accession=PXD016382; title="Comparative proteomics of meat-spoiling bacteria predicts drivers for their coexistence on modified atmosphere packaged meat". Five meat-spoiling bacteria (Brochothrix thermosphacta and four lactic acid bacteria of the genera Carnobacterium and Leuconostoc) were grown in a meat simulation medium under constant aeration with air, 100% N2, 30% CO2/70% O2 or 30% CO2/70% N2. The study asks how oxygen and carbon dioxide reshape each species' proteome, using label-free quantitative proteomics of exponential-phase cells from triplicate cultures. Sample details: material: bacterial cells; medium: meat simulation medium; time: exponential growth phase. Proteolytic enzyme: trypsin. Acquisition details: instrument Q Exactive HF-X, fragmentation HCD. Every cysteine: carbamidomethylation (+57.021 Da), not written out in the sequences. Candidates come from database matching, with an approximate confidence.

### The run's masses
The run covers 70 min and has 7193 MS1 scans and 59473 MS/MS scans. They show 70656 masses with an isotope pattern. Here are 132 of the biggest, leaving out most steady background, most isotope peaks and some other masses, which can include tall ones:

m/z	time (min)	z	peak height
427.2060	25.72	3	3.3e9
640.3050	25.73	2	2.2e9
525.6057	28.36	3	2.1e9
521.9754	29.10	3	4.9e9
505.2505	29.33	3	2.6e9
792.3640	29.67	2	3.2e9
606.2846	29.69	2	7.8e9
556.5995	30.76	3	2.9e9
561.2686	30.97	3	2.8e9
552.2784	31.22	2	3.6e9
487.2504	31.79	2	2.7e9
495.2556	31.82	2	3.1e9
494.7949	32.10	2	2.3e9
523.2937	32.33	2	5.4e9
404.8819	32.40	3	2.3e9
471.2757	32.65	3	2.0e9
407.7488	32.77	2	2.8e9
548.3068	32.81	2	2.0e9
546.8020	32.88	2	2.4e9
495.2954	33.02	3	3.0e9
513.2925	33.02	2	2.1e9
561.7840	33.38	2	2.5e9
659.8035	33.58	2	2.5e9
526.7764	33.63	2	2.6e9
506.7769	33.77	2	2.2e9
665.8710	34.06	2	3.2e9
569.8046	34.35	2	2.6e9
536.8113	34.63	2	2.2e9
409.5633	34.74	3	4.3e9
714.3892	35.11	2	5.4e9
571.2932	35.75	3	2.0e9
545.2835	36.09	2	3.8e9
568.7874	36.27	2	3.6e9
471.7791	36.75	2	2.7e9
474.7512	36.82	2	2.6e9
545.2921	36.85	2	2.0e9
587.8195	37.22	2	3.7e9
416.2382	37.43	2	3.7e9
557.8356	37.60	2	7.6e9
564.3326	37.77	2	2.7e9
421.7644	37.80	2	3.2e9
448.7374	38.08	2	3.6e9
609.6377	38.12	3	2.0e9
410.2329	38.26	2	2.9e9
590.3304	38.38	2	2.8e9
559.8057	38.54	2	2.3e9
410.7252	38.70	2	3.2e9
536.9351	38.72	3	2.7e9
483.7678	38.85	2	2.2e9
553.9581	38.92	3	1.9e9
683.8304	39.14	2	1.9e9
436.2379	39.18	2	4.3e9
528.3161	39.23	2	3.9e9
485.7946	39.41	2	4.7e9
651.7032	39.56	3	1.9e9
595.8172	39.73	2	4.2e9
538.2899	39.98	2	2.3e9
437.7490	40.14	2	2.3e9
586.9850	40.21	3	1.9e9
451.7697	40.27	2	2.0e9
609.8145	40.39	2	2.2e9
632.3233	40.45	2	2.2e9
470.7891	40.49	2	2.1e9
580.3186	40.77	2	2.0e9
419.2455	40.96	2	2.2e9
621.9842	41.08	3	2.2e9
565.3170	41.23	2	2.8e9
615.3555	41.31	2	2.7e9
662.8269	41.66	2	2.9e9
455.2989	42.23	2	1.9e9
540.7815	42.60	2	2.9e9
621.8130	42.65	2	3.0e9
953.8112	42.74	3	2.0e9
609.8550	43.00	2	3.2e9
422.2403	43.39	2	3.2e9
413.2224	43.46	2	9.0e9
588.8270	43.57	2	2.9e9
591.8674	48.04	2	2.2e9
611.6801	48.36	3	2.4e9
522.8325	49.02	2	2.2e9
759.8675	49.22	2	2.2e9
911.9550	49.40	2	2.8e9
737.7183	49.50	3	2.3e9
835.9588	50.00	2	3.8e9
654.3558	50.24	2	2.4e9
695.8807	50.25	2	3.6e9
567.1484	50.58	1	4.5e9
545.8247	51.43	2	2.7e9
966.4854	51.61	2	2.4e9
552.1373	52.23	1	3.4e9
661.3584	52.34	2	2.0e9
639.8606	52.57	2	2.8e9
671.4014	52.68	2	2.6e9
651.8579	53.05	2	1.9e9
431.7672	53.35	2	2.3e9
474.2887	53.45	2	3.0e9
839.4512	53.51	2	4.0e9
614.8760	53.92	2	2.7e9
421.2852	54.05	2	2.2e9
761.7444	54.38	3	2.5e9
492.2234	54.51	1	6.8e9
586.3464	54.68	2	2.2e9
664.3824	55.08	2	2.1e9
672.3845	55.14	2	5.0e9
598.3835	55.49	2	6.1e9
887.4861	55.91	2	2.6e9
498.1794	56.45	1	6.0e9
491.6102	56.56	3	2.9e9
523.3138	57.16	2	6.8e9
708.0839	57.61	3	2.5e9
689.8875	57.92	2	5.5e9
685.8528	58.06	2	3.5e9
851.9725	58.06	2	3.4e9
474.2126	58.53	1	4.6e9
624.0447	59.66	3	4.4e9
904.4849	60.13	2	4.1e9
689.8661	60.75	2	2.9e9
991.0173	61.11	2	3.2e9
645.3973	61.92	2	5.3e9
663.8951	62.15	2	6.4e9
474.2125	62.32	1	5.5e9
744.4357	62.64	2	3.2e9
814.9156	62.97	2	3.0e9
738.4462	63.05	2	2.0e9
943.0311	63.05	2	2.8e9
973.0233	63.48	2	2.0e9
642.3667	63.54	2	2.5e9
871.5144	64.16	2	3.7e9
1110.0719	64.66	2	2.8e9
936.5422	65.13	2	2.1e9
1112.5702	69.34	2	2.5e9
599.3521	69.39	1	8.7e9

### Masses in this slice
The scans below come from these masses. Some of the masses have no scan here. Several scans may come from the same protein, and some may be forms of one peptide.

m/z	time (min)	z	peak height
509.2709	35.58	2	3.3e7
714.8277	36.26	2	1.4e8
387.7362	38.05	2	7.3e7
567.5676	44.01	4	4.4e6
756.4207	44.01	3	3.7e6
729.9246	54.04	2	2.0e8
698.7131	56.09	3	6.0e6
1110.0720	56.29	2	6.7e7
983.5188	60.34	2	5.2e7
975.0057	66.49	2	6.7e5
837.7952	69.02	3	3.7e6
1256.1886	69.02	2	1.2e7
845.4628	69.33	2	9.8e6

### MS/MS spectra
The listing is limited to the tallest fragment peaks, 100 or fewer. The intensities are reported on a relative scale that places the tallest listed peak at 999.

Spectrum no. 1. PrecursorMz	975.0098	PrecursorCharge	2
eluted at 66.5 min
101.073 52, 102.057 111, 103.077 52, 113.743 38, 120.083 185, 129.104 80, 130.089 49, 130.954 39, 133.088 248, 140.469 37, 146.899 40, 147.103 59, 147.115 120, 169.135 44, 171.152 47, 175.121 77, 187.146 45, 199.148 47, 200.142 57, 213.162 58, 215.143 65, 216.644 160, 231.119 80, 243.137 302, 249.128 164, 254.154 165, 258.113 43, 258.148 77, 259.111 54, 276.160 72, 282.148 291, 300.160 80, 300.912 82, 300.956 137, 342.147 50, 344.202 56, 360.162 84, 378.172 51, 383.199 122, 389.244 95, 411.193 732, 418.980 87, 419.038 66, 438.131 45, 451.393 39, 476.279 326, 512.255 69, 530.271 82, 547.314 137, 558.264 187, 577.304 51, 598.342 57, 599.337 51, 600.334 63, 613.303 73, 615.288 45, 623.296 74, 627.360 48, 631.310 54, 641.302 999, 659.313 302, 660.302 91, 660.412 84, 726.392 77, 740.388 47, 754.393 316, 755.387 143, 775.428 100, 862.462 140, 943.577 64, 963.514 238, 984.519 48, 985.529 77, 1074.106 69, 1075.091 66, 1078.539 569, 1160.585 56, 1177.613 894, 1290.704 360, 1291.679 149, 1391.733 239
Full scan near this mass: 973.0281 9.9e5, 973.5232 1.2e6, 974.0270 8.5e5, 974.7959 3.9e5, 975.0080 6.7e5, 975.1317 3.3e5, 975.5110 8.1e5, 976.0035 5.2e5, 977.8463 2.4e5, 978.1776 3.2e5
Sequence: (-17.03)-QGLEFTIVDTSDLASLEK
Assignment confidence: near certain
From: Cystathionine beta-lyase (CKN69_02740, A0A7Z8CZS8)
Fragment annotation: b6-H2O at 641.30, y11 at 1177.61, b4 at 411.19, y10 at 1078.54, y12 at 1290.70, y4 at 476.28, b7-H2O at 754.39, internal LE at 243.14, b6 at 659.31, b3 at 282.15, y13 at 1391.73, y9 at 963.51, b5 at 558.26, Imm-F at 120.08, a3 at 254.15, internal FT at 249.13, y8 at 862.46, y5 at 547.31, a4 at 383.20, y1 at 147.12, Imm-E at 102.06, y7 at 775.43, y3 at 389.24, internal EFT-H2O at 360.16, a5 at 530.27, internal GLE at 300.16, y1-H2O at 129.10, y2-H2O at 258.15, y2 at 276.16, internal TI at 215.14, internal IV at 213.16, y11-NH3 at 1160.59, Imm-Q at 101.07, internal EFT at 378.17, y1-NH3 at 130.09, internal TI-CO at 187.15

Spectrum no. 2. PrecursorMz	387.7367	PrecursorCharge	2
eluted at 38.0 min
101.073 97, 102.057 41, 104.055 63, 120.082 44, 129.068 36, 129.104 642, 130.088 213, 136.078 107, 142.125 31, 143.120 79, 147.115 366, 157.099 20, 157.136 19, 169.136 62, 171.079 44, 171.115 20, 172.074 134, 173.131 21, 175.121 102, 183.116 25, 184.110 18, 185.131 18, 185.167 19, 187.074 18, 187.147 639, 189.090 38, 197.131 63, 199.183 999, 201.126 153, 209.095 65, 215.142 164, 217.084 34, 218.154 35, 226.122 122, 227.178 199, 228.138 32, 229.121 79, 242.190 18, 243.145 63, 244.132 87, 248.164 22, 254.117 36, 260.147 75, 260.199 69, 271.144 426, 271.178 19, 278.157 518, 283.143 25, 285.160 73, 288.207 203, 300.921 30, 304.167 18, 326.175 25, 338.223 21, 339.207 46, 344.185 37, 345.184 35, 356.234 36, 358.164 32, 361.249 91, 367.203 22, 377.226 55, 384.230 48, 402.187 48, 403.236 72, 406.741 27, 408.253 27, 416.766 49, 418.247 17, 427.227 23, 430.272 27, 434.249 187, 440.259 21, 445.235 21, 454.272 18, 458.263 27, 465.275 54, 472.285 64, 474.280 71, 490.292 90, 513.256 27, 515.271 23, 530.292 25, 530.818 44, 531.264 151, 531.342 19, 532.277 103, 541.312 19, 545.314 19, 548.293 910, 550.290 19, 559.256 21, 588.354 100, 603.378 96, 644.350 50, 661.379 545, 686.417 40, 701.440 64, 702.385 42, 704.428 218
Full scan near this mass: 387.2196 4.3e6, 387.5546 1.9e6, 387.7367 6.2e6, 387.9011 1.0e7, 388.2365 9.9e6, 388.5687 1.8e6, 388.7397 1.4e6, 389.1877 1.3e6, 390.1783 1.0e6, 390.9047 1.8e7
Sequence: LLNGVMK
Assignment confidence: near certain
From: Cystathionine beta-lyase (CKN69_02740, A0A7Z8CZS8)
Fragment annotation: a2 at 199.18, y5 at 548.29, y1-H2O at 129.10, y6 at 661.38, y2 at 278.16, internal NGV at 271.14, y1 at 147.12, y1-NH3 at 130.09, b2 at 227.18, y4 at 434.25, y5-NH3 at 531.26, internal NG at 172.07, y2-H2O at 260.15, internal LNG at 285.16, Imm-M at 104.06, y3 at 377.23, y6-NH3 at 644.35, internal LNGV at 384.23, internal NGVM at 402.19, internal LN at 228.14, internal GV at 157.10
Likely also present: TLDKTIETLK, 3+, precursor 387.90. Ions: b2 at 215.14, y2 at 260.20, y3 at 361.25, b4 at 458.26, y4 at 490.29, y5 at 603.38, y6 at 704.43

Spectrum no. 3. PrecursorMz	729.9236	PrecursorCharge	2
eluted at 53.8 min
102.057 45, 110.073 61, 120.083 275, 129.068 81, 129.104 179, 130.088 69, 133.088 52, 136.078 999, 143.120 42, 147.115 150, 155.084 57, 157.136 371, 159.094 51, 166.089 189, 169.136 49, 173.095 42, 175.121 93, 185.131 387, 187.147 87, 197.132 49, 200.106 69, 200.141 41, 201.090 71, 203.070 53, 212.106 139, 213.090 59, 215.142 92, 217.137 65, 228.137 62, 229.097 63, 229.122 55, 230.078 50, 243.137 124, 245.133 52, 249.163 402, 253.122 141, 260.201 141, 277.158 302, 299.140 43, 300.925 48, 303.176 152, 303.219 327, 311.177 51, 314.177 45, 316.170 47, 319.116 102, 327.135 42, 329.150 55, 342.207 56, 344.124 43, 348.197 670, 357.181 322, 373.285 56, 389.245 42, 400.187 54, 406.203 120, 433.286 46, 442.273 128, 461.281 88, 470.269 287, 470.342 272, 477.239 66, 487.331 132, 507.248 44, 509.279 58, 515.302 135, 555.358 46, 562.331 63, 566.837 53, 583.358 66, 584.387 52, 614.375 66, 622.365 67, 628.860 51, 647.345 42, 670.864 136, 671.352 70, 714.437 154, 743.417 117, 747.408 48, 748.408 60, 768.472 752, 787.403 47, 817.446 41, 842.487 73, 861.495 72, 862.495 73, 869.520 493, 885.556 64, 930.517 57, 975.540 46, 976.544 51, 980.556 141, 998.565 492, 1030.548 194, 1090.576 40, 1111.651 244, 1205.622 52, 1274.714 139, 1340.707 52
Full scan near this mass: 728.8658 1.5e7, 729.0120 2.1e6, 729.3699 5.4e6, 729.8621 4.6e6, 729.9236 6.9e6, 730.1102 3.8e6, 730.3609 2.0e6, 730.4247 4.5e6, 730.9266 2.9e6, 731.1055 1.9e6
Sequence: AIYLETPSNPLLK
Assignment confidence: near certain
From: Cystathionine beta-lyase (CKN69_02740, A0A7Z8CZS8)
Fragment annotation: Imm-Y at 136.08, y7 at 768.47, b3 at 348.20, y8 at 869.52, y9 at 998.57, internal IY-CO at 249.16, b2 at 185.13, a2 at 157.14, internal IY at 277.16, y4 at 470.34, y10 at 1111.65, y1-H2O at 129.10, y1 at 147.12, y2 at 260.20, y9-H2O at 980.56, internal NP at 212.11, y11 at 1274.71, internal LE at 243.14, internal YLE at 406.20, internal LE-CO at 215.14, b4 at 461.28, y1-NH3 at 130.09, internal PSNPLL at 622.37, internal PSNPL at 509.28, y3 at 373.29, internal TPSN at 400.19, y5 at 584.39, y11-H2O²⁺ at 628.86, a4 at 433.29, Imm-E at 102.06, internal YLET at 507.25, internal PSN at 299.14

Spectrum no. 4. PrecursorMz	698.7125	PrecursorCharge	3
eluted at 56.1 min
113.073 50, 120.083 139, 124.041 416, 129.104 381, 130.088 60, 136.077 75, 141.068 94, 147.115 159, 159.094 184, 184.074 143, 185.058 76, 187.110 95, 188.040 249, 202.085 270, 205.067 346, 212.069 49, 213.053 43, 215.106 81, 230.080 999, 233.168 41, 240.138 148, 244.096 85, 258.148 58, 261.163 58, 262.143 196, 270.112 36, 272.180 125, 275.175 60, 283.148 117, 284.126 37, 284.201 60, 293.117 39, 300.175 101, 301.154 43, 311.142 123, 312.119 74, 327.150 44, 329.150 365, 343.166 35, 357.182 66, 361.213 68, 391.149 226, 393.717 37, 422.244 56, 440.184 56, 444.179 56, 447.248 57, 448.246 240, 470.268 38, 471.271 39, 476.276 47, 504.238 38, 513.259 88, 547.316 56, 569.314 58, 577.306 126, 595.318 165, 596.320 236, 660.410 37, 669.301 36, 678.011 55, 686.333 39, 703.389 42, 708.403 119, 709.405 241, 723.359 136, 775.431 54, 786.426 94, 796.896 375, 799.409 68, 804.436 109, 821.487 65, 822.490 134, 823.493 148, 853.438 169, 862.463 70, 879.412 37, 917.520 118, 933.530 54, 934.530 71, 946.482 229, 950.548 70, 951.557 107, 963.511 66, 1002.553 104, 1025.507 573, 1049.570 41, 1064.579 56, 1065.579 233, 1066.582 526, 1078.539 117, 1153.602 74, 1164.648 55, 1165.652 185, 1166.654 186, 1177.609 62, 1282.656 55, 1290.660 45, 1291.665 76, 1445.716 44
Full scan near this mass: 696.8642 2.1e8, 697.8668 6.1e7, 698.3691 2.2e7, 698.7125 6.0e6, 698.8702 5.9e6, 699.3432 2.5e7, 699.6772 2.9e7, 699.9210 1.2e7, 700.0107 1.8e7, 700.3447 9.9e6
Relative to scan 1, the neutral mass is about 145.11 Da heavier. Shared peaks include that scan's y1, y4, y5, y7, y8, y9, y10 and y11. Moved by the same mass: scan 1's b5 to 703.39 (b6 here), b6 to 804.44 (b7 here).
Sequence: KQGLEFTIVDTSDLASLEK
Assignment confidence: very likely
From: Cystathionine beta-lyase (CKN69_02740, A0A7Z8CZS8)
Fragment annotation: y1-H2O at 129.10, y9-NH3 at 946.48, b16²⁺ at 853.44, y1 at 147.12, b2-NH3 at 240.14, Imm-F at 120.08, b8 at 917.52, y10 at 1078.54, b7 at 804.44, b7-H2O at 786.43, y8 at 862.46, y9 at 963.51, y11 at 1177.61, y1-NH3 at 130.09, y2-H2O at 258.15, y5 at 547.32, y7 at 775.43, y4 at 476.28, b6 at 703.39, b7-H2O²⁺ at 393.72
Likely also present: GM(+15.99)WLFYEKPETEFFGAK, 3+, precursor 699.34. Ions: b2 at 205.07, y3 at 275.18, b3 at 391.15, y4 at 422.24, y5 at 569.31, y7 at 799.41, y9 at 1025.51, y10 at 1153.60, y12 at 1445.72

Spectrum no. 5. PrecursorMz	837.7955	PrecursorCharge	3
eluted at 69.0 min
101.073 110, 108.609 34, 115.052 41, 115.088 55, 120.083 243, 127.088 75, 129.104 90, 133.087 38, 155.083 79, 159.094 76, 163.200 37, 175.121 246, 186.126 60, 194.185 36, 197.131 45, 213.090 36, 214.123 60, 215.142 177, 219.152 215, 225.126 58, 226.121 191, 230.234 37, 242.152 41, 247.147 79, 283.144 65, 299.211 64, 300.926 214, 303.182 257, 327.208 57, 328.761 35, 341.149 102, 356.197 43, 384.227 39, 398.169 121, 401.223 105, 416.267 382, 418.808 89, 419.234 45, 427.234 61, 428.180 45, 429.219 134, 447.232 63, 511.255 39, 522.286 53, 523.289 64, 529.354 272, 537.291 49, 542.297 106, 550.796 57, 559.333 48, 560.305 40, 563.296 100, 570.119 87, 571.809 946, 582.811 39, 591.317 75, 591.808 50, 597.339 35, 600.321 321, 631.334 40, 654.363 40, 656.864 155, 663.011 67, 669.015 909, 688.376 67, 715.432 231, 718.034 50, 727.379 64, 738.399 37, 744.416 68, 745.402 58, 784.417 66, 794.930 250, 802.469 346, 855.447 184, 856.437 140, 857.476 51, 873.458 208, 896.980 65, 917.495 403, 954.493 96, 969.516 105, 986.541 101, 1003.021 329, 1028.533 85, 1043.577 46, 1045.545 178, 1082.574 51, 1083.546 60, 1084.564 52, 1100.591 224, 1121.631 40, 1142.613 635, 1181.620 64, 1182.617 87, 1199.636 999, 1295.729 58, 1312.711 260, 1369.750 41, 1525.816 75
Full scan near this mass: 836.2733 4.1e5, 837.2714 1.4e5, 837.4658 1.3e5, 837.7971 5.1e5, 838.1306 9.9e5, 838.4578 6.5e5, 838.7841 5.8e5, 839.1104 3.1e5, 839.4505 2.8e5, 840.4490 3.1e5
Sequence: EIGFLQNAIGGVLGPQDSWLLQR
Assignment confidence: near certain
From: Cystathionine beta-lyase (CKN69_02740, A0A7Z8CZS8)
Fragment annotation: y9²⁺ at 571.81, y9 at 1142.61, y7 at 917.50, y3 at 416.27, y6 at 802.47, y10²⁺ at 600.32, y4 at 529.35, y11 at 1312.71, y2 at 303.18, y1 at 175.12, Imm-F at 120.08, y5 at 715.43, b11 at 1100.59, b8 at 873.46, internal PQ at 226.12, b8-H2O at 855.45, y8 at 1045.55, a2 at 215.14, y11²⁺ at 656.86, b8-NH3 at 856.44, b4-H2O at 429.22, internal GPQD at 398.17, Imm-Q at 101.07, b5-H2O at 542.30, b9-NH3 at 969.52, internal PQD at 341.15, b9 at 986.54, y9-NH3²⁺ at 563.30, b12-NH3 at 1182.62, y8-NH3 at 1028.53, internal GP at 155.08, Imm-W at 159.09, y10-H2O²⁺ at 591.32, internal GP-CO at 127.09, y14 at 1525.82, b6 at 688.38, b7-H2O at 784.42, internal GPQ at 283.14, y8²⁺ at 523.29, y10-H2O at 1181.62, b4 at 447.23, internal LQNA at 427.23, b11-NH3 at 1083.55, internal GGV at 214.12, b2-H2O at 225.13, b13-NH3 at 1295.73, internal IGGV at 327.21, b11-H2O at 1082.57, y10-NH3²⁺ at 591.81, b10 at 1043.58, a4 at 419.23, internal PQDS at 428.18, internal LQN at 356.20, internal LQ at 242.15, b14 at 1369.75, internal GG at 115.05

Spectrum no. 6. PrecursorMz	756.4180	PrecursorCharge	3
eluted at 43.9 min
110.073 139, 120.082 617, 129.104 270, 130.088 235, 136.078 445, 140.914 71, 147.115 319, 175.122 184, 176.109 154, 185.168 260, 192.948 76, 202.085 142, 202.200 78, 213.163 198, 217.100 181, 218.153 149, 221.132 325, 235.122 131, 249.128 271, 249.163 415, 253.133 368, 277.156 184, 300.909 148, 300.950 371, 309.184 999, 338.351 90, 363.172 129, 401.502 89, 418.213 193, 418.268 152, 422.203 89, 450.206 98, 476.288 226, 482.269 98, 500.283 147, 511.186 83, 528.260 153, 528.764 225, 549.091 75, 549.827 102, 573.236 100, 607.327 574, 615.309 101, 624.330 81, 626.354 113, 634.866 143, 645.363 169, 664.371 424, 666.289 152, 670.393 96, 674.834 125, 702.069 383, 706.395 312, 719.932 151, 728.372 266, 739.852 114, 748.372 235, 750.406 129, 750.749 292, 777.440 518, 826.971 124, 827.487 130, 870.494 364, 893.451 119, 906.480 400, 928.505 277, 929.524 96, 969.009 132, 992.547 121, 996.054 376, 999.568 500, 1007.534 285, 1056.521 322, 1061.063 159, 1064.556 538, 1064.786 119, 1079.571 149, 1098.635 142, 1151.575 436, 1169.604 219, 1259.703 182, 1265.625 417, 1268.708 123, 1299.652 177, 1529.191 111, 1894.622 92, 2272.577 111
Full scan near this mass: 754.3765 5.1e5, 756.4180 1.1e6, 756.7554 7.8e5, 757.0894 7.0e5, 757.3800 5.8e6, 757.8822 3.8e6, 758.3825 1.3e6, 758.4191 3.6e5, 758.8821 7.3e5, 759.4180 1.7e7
Sequence: YLGGHSDVVAGLVATNRPEIAK
Assignment confidence: near certain
From: Cystathionine beta-lyase (CKN69_02740, A0A7Z8CZS8)
Fragment annotation: y9 at 999.57, Imm-Y at 136.08, b12-H2O at 1151.58, y20³⁺ at 664.37, a2 at 249.16, y20²⁺ at 996.05, y17²⁺ at 870.49, b11 at 1056.52, y1 at 147.12, parent-NH3³⁺ at 750.75, y8 at 928.51, y1-H2O at 129.10, y1-NH3 at 130.09, b11²⁺ at 528.76, b12 at 1169.60, b2 at 277.16, y19³⁺ at 645.36, b21²⁺ at 1061.06, b5 at 528.26, y14²⁺ at 719.93, y2 at 218.15, y9²⁺ at 500.28, y12²⁺ at 634.87, y10 at 1098.64, Imm-H at 110.07, b19²⁺ at 969.01, y7 at 827.49, parent-H2O³⁺ at 750.41, y16²⁺ at 826.97, y12 at 1268.71, y12-NH3²⁺ at 626.35, y10²⁺ at 549.83, y13²⁺ at 670.39
Likely also present: FTNSGTEAVMSTIR, 2+, precursor 757.38. Ions: y1 at 175.12, b3 at 363.17, y4 at 476.29, y5 at 607.33, y6 at 706.40, y7 at 777.44, y8 at 906.48, y9 at 1007.53, y10 at 1064.56, y12 at 1265.63

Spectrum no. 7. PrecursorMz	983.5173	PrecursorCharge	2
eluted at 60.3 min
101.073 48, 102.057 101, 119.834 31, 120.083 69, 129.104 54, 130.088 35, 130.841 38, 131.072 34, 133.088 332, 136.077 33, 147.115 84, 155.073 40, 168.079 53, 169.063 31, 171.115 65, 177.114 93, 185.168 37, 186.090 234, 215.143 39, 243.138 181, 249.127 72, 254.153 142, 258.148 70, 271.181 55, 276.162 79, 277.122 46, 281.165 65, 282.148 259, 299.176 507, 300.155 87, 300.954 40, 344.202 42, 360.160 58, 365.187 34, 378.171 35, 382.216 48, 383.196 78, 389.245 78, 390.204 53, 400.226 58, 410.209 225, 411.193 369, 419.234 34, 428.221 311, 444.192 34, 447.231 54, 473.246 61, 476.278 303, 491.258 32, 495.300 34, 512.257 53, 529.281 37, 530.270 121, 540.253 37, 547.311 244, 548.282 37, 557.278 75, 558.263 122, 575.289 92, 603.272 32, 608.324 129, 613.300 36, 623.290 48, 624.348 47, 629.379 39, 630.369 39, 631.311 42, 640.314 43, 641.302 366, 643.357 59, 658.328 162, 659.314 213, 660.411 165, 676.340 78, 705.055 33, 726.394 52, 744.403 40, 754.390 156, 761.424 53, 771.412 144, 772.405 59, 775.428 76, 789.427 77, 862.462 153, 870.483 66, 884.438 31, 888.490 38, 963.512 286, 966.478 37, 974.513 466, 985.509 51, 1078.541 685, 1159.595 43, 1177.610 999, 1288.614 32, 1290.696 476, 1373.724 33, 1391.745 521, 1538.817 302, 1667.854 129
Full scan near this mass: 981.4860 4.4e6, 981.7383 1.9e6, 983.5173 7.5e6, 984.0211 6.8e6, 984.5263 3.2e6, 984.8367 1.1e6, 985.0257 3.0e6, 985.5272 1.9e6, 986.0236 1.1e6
Compared with scan 1, this peptide measures about 17.01 Da heavier. Recurring here: that scan's y5, y7, y8, y9, y10, y11, y12 and y13. Shifted by that mass: scan 1's b5 to 575.29, b6 to 676.34.
Sequence: QGLEFTIVDTSDLASLEK
Assignment confidence: near certain
From: Cystathionine beta-lyase (CKN69_02740, A0A7Z8CZS8)
Fragment annotation: y11 at 1177.61, y10 at 1078.54, y13 at 1391.75, b3 at 299.18, y12 at 1290.70, parent-H2O²⁺ at 974.51, b4-NH3 at 411.19, b4 at 428.22, y4 at 476.28, y14 at 1538.82, y9 at 963.51, b3-NH3 at 282.15, y5 at 547.31, b2 at 186.09, b4-H2O at 410.21, b6-NH3 at 659.31, internal LE at 243.14, b6-H2O at 658.33, y8 at 862.46, b7-H2O at 771.41, y15 at 1667.85, b5-NH3 at 558.26, Imm-E at 102.06, b5 at 575.29, y1 at 147.12, y2 at 276.16, y3 at 389.25, b6 at 676.34, b7 at 789.43, y7 at 775.43, b5-H2O at 557.28, internal FT at 249.13, y2-H2O at 258.15, Imm-F at 120.08, b8-H2O at 870.48, b3-H2O at 281.17, internal GL at 171.12, b7-NH3 at 772.41, internal EFT-H2O at 360.16, a4 at 400.23, a3 at 271.18, y1-H2O at 129.10, internal GLEF at 447.23, b2-H2O at 168.08, b9-H2O at 985.51, a1 at 101.07, internal EF at 277.12, y11-H2O at 1159.60, internal TI at 215.14, b8 at 888.49, y1-NH3 at 130.09, internal EFT at 378.17, y13-H2O at 1373.72, b12-H2O at 1288.61, internal LEFT at 491.26, b2-NH3 at 169.06

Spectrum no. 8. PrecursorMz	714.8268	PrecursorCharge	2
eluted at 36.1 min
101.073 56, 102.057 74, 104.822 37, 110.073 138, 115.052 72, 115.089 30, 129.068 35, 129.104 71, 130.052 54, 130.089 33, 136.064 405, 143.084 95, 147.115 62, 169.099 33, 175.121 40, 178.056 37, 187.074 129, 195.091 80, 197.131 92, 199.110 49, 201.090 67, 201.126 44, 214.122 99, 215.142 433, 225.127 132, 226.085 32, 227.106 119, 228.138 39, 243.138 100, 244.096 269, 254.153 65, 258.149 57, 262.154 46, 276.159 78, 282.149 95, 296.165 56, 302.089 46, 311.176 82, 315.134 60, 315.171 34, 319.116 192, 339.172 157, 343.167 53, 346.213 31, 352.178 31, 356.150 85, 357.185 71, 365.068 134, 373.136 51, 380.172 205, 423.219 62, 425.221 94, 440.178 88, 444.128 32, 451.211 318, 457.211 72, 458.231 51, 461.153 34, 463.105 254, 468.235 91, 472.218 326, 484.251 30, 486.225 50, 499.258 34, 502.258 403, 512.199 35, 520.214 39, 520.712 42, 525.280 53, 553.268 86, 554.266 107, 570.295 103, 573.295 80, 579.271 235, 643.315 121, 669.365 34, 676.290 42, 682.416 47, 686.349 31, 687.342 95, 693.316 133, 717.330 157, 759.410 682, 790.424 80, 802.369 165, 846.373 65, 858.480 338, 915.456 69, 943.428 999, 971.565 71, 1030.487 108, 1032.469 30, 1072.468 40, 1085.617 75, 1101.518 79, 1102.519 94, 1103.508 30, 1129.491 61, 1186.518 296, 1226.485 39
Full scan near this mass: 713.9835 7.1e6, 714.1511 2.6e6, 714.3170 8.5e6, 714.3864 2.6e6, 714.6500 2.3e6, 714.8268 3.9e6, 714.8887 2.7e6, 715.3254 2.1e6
Sequence: ELGGEPEYEYSR
Assignment confidence: near certain
From: Cystathionine beta-lyase (CKN69_02740, A0A7Z8CZS8)
Fragment annotation: y7 at 943.43, a2 at 215.14, y7²⁺ at 472.22, y10 at 1186.52, internal GGE at 244.10, y5 at 717.33, b4-H2O at 339.17, b2-H2O at 225.13, y4 at 554.27, b2 at 243.14, b3-H2O at 282.15, y3 at 425.22, internal EPE at 356.15, a1 at 102.06, b4 at 357.19, y6 at 846.37, y9 at 1129.49, a5 at 458.23, b5 at 486.23, y2 at 262.15, y1 at 175.12, y8 at 1072.47, internal LGG at 228.14, internal GGE-H2O at 226.09
Likely also present: AAAENIVPNTTGAAK, 2+, precursor 714.39. Ions: b2 at 143.08, y1 at 147.12, b3 at 214.12, b4 at 343.17, y4 at 346.21, b5 at 457.21, b6 at 570.30, b7 at 669.37, y8 at 759.41, y9 at 858.48, y10 at 971.57, y11 at 1085.62

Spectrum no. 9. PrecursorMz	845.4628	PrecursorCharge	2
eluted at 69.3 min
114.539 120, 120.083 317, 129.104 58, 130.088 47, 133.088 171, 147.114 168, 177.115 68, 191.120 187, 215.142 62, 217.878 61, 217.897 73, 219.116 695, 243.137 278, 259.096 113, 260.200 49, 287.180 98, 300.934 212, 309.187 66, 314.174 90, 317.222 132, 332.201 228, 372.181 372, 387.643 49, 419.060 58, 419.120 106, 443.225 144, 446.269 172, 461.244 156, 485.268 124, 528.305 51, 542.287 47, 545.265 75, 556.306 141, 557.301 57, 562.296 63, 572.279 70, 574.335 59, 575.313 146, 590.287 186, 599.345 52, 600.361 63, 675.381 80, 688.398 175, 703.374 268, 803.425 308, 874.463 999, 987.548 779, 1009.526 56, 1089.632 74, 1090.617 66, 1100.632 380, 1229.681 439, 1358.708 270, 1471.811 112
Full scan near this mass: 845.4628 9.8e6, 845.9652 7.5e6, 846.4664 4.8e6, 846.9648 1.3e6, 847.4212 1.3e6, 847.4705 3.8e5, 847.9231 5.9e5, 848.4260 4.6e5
Sequence: FALEELIADLEEGIK
Assignment confidence: near certain
From: Cystathionine beta-lyase (CKN69_02740, A0A7Z8CZS8)
Fragment annotation: y8 at 874.46, y9 at 987.55, b2 at 219.12, y11 at 1229.68, y10 at 1100.63, internal LEE at 372.18, Imm-F at 120.08, y7 at 803.43, internal LE at 243.14, y12 at 1358.71, b6 at 703.37, b3 at 332.20, a2 at 191.12, b5 at 590.29, y6 at 688.40, y4 at 446.27, y1 at 147.11, b4 at 461.24, y5 at 575.31, y3 at 317.22, y9-H2O²⁺ at 485.27, internal EE at 259.10, y13 at 1471.81, internal ALE at 314.17, a6 at 675.38, b5-H2O at 572.28, a5 at 562.30, internal LE-CO at 215.14, y1-H2O at 129.10, y5-H2O at 557.30, y2 at 260.20, y1-NH3 at 130.09

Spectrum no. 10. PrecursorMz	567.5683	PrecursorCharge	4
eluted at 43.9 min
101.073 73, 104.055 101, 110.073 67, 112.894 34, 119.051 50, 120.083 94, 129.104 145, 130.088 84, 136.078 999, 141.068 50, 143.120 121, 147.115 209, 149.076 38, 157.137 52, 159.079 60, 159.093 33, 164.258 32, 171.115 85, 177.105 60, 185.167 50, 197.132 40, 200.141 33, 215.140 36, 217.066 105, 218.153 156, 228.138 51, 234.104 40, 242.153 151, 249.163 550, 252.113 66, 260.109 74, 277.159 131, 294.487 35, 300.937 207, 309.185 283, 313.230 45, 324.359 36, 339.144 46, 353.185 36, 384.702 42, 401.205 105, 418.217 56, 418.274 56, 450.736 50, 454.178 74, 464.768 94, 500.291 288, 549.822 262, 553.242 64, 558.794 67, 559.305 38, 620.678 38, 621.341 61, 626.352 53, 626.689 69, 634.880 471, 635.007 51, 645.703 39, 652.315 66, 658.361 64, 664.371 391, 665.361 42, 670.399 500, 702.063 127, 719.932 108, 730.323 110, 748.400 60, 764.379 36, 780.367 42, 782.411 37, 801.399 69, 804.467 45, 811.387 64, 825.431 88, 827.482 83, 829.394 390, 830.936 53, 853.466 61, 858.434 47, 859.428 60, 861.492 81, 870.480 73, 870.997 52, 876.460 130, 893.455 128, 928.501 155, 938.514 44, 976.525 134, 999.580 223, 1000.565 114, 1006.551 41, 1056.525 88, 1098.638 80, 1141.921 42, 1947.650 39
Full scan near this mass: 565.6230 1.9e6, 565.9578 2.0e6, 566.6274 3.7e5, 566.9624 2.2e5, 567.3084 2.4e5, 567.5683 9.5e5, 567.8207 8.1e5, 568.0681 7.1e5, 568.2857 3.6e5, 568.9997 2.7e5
Same neutral mass as scan 6, at another charge and at about the same time. The peaks in common include that scan's y9, y9²⁺, y10, y10²⁺, y12²⁺, y13²⁺, y14²⁺ and y20³⁺.
Sequence: YLGGHSDVVAGLVATNRPEIAK
Assignment confidence: near certain
From: Cystathionine beta-lyase (CKN69_02740, A0A7Z8CZS8)
Fragment annotation: Imm-Y at 136.08, a2 at 249.16, y13²⁺ at 670.40, y12²⁺ at 634.88, y20³⁺ at 664.37, b8 at 829.39, y9²⁺ at 500.29, y10²⁺ at 549.82, y9 at 999.58, y1 at 147.12, y2 at 218.15, internal AGL at 242.15, y1-H2O at 129.10, b2 at 277.16, y21³⁺ at 702.06, internal LG-CO at 143.12, b7 at 730.32, y14²⁺ at 719.93, internal SDVV at 401.21, y8²⁺ at 464.77, b11 at 1056.53, internal LG at 171.12, y1-NH3 at 130.09, y7 at 827.48, y17-H2O²⁺ at 861.49, y10 at 1098.64, y18³⁺ M+1 at 626.69, a8 at 801.40, Imm-H at 110.07, internal GGH at 252.11, b8-H2O at 811.39, y18³⁺ at 626.35, internal LGG at 228.14, internal GGHS at 339.14, y3-H2O at 313.23, y2-H2O at 200.14

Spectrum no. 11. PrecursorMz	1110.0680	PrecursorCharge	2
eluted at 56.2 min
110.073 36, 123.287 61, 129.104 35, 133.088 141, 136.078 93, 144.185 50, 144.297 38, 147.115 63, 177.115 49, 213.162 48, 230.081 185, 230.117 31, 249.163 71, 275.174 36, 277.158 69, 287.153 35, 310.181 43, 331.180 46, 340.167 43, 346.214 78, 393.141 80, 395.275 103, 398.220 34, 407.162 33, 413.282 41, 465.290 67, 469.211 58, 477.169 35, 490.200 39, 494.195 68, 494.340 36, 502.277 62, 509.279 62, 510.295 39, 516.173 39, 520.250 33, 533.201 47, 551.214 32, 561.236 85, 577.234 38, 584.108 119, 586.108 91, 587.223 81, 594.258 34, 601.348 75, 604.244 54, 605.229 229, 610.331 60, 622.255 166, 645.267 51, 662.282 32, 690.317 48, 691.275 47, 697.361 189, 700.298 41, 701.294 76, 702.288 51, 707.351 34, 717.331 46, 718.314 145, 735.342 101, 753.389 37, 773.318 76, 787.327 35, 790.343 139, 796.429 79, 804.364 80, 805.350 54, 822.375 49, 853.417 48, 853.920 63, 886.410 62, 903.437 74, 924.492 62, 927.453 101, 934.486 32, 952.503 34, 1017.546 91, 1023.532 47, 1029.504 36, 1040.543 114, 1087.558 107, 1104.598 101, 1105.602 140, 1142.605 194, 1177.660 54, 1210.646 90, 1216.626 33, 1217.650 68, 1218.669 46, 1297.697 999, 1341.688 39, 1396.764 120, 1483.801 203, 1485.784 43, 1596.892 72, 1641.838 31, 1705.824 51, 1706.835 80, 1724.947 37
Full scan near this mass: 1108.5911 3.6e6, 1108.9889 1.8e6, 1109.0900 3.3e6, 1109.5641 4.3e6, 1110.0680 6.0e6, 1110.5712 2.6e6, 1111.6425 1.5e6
Sequence: DNYTGALSVPIYQVSTYAQK at M+1
Assignment confidence: near certain
From: Cystathionine beta-lyase (CKN69_02740, A0A7Z8CZS8)
Fragment annotation: y11 at 1297.70, b6-NH3 at 605.23, y13 at 1483.80, y6 at 697.36, b2 at 230.08, b6 at 622.26, b7-NH3 at 718.31, y12 at 1396.76, y9 at 1087.56, b7 at 735.34, Imm-Y at 136.08, b8-H2O at 804.36, y7 at 796.43, y3 at 346.21, b9-H2O at 903.44, y14 at 1596.89, internal IY-CO at 249.16, internal IY at 277.16, b4 at 494.20, y1 at 147.12, y8 at 924.49, y4 at 509.28, internal PIYQ at 502.28, y5 at 610.33, b8-NH3 at 805.35, b6-H2O at 604.24, b8 at 822.38, b5-H2O at 533.20, b7-H2O at 717.33, y16 at 1724.95, y2 at 275.17, y1-H2O at 129.10, b4-NH3 at 477.17, a7 at 707.35, a6 at 594.26, b5 at 551.21, internal TGA at 230.12

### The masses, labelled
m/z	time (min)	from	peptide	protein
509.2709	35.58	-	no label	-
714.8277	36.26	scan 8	ELGGEPEYEYSR	Cystathionine beta-lyase (A0A7Z8CZS8)
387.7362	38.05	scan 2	LLNGVMK	Cystathionine beta-lyase (A0A7Z8CZS8)
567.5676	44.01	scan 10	YLGGHSDVVAGLVATNRPEIAK	Cystathionine beta-lyase (A0A7Z8CZS8)
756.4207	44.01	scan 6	YLGGHSDVVAGLVATNRPEIAK	Cystathionine beta-lyase (A0A7Z8CZS8)
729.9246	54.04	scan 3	AIYLETPSNPLLK	Cystathionine beta-lyase (A0A7Z8CZS8)
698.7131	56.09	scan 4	KQGLEFTIVDTSDLASLEK	Cystathionine beta-lyase (A0A7Z8CZS8)
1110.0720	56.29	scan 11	DNYTGALSVPIYQVSTYAQK at M+1	Cystathionine beta-lyase (A0A7Z8CZS8)
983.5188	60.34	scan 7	QGLEFTIVDTSDLASLEK	Cystathionine beta-lyase (A0A7Z8CZS8)
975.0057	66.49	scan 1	(-17.03)-QGLEFTIVDTSDLASLEK	Cystathionine beta-lyase (A0A7Z8CZS8)
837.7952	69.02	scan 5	EIGFLQNAIGGVLGPQDSWLLQR	Cystathionine beta-lyase (A0A7Z8CZS8)
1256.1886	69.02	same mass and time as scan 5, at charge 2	EIGFLQNAIGGVLGPQDSWLLQR	Cystathionine beta-lyase (A0A7Z8CZS8)
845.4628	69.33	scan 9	FALEELIADLEEGIK	Cystathionine beta-lyase (A0A7Z8CZS8)

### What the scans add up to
- Scans 1, 2, 3, 4, 5, 6, 7, 8, 9, 10 and 11: 9 peptides of Cystathionine beta-lyase (CKN69_02740, A0A7Z8CZS8). These scans cover residues 15-46, 53-67, 104-129, 137-149 and 196-240 of its 381 residues.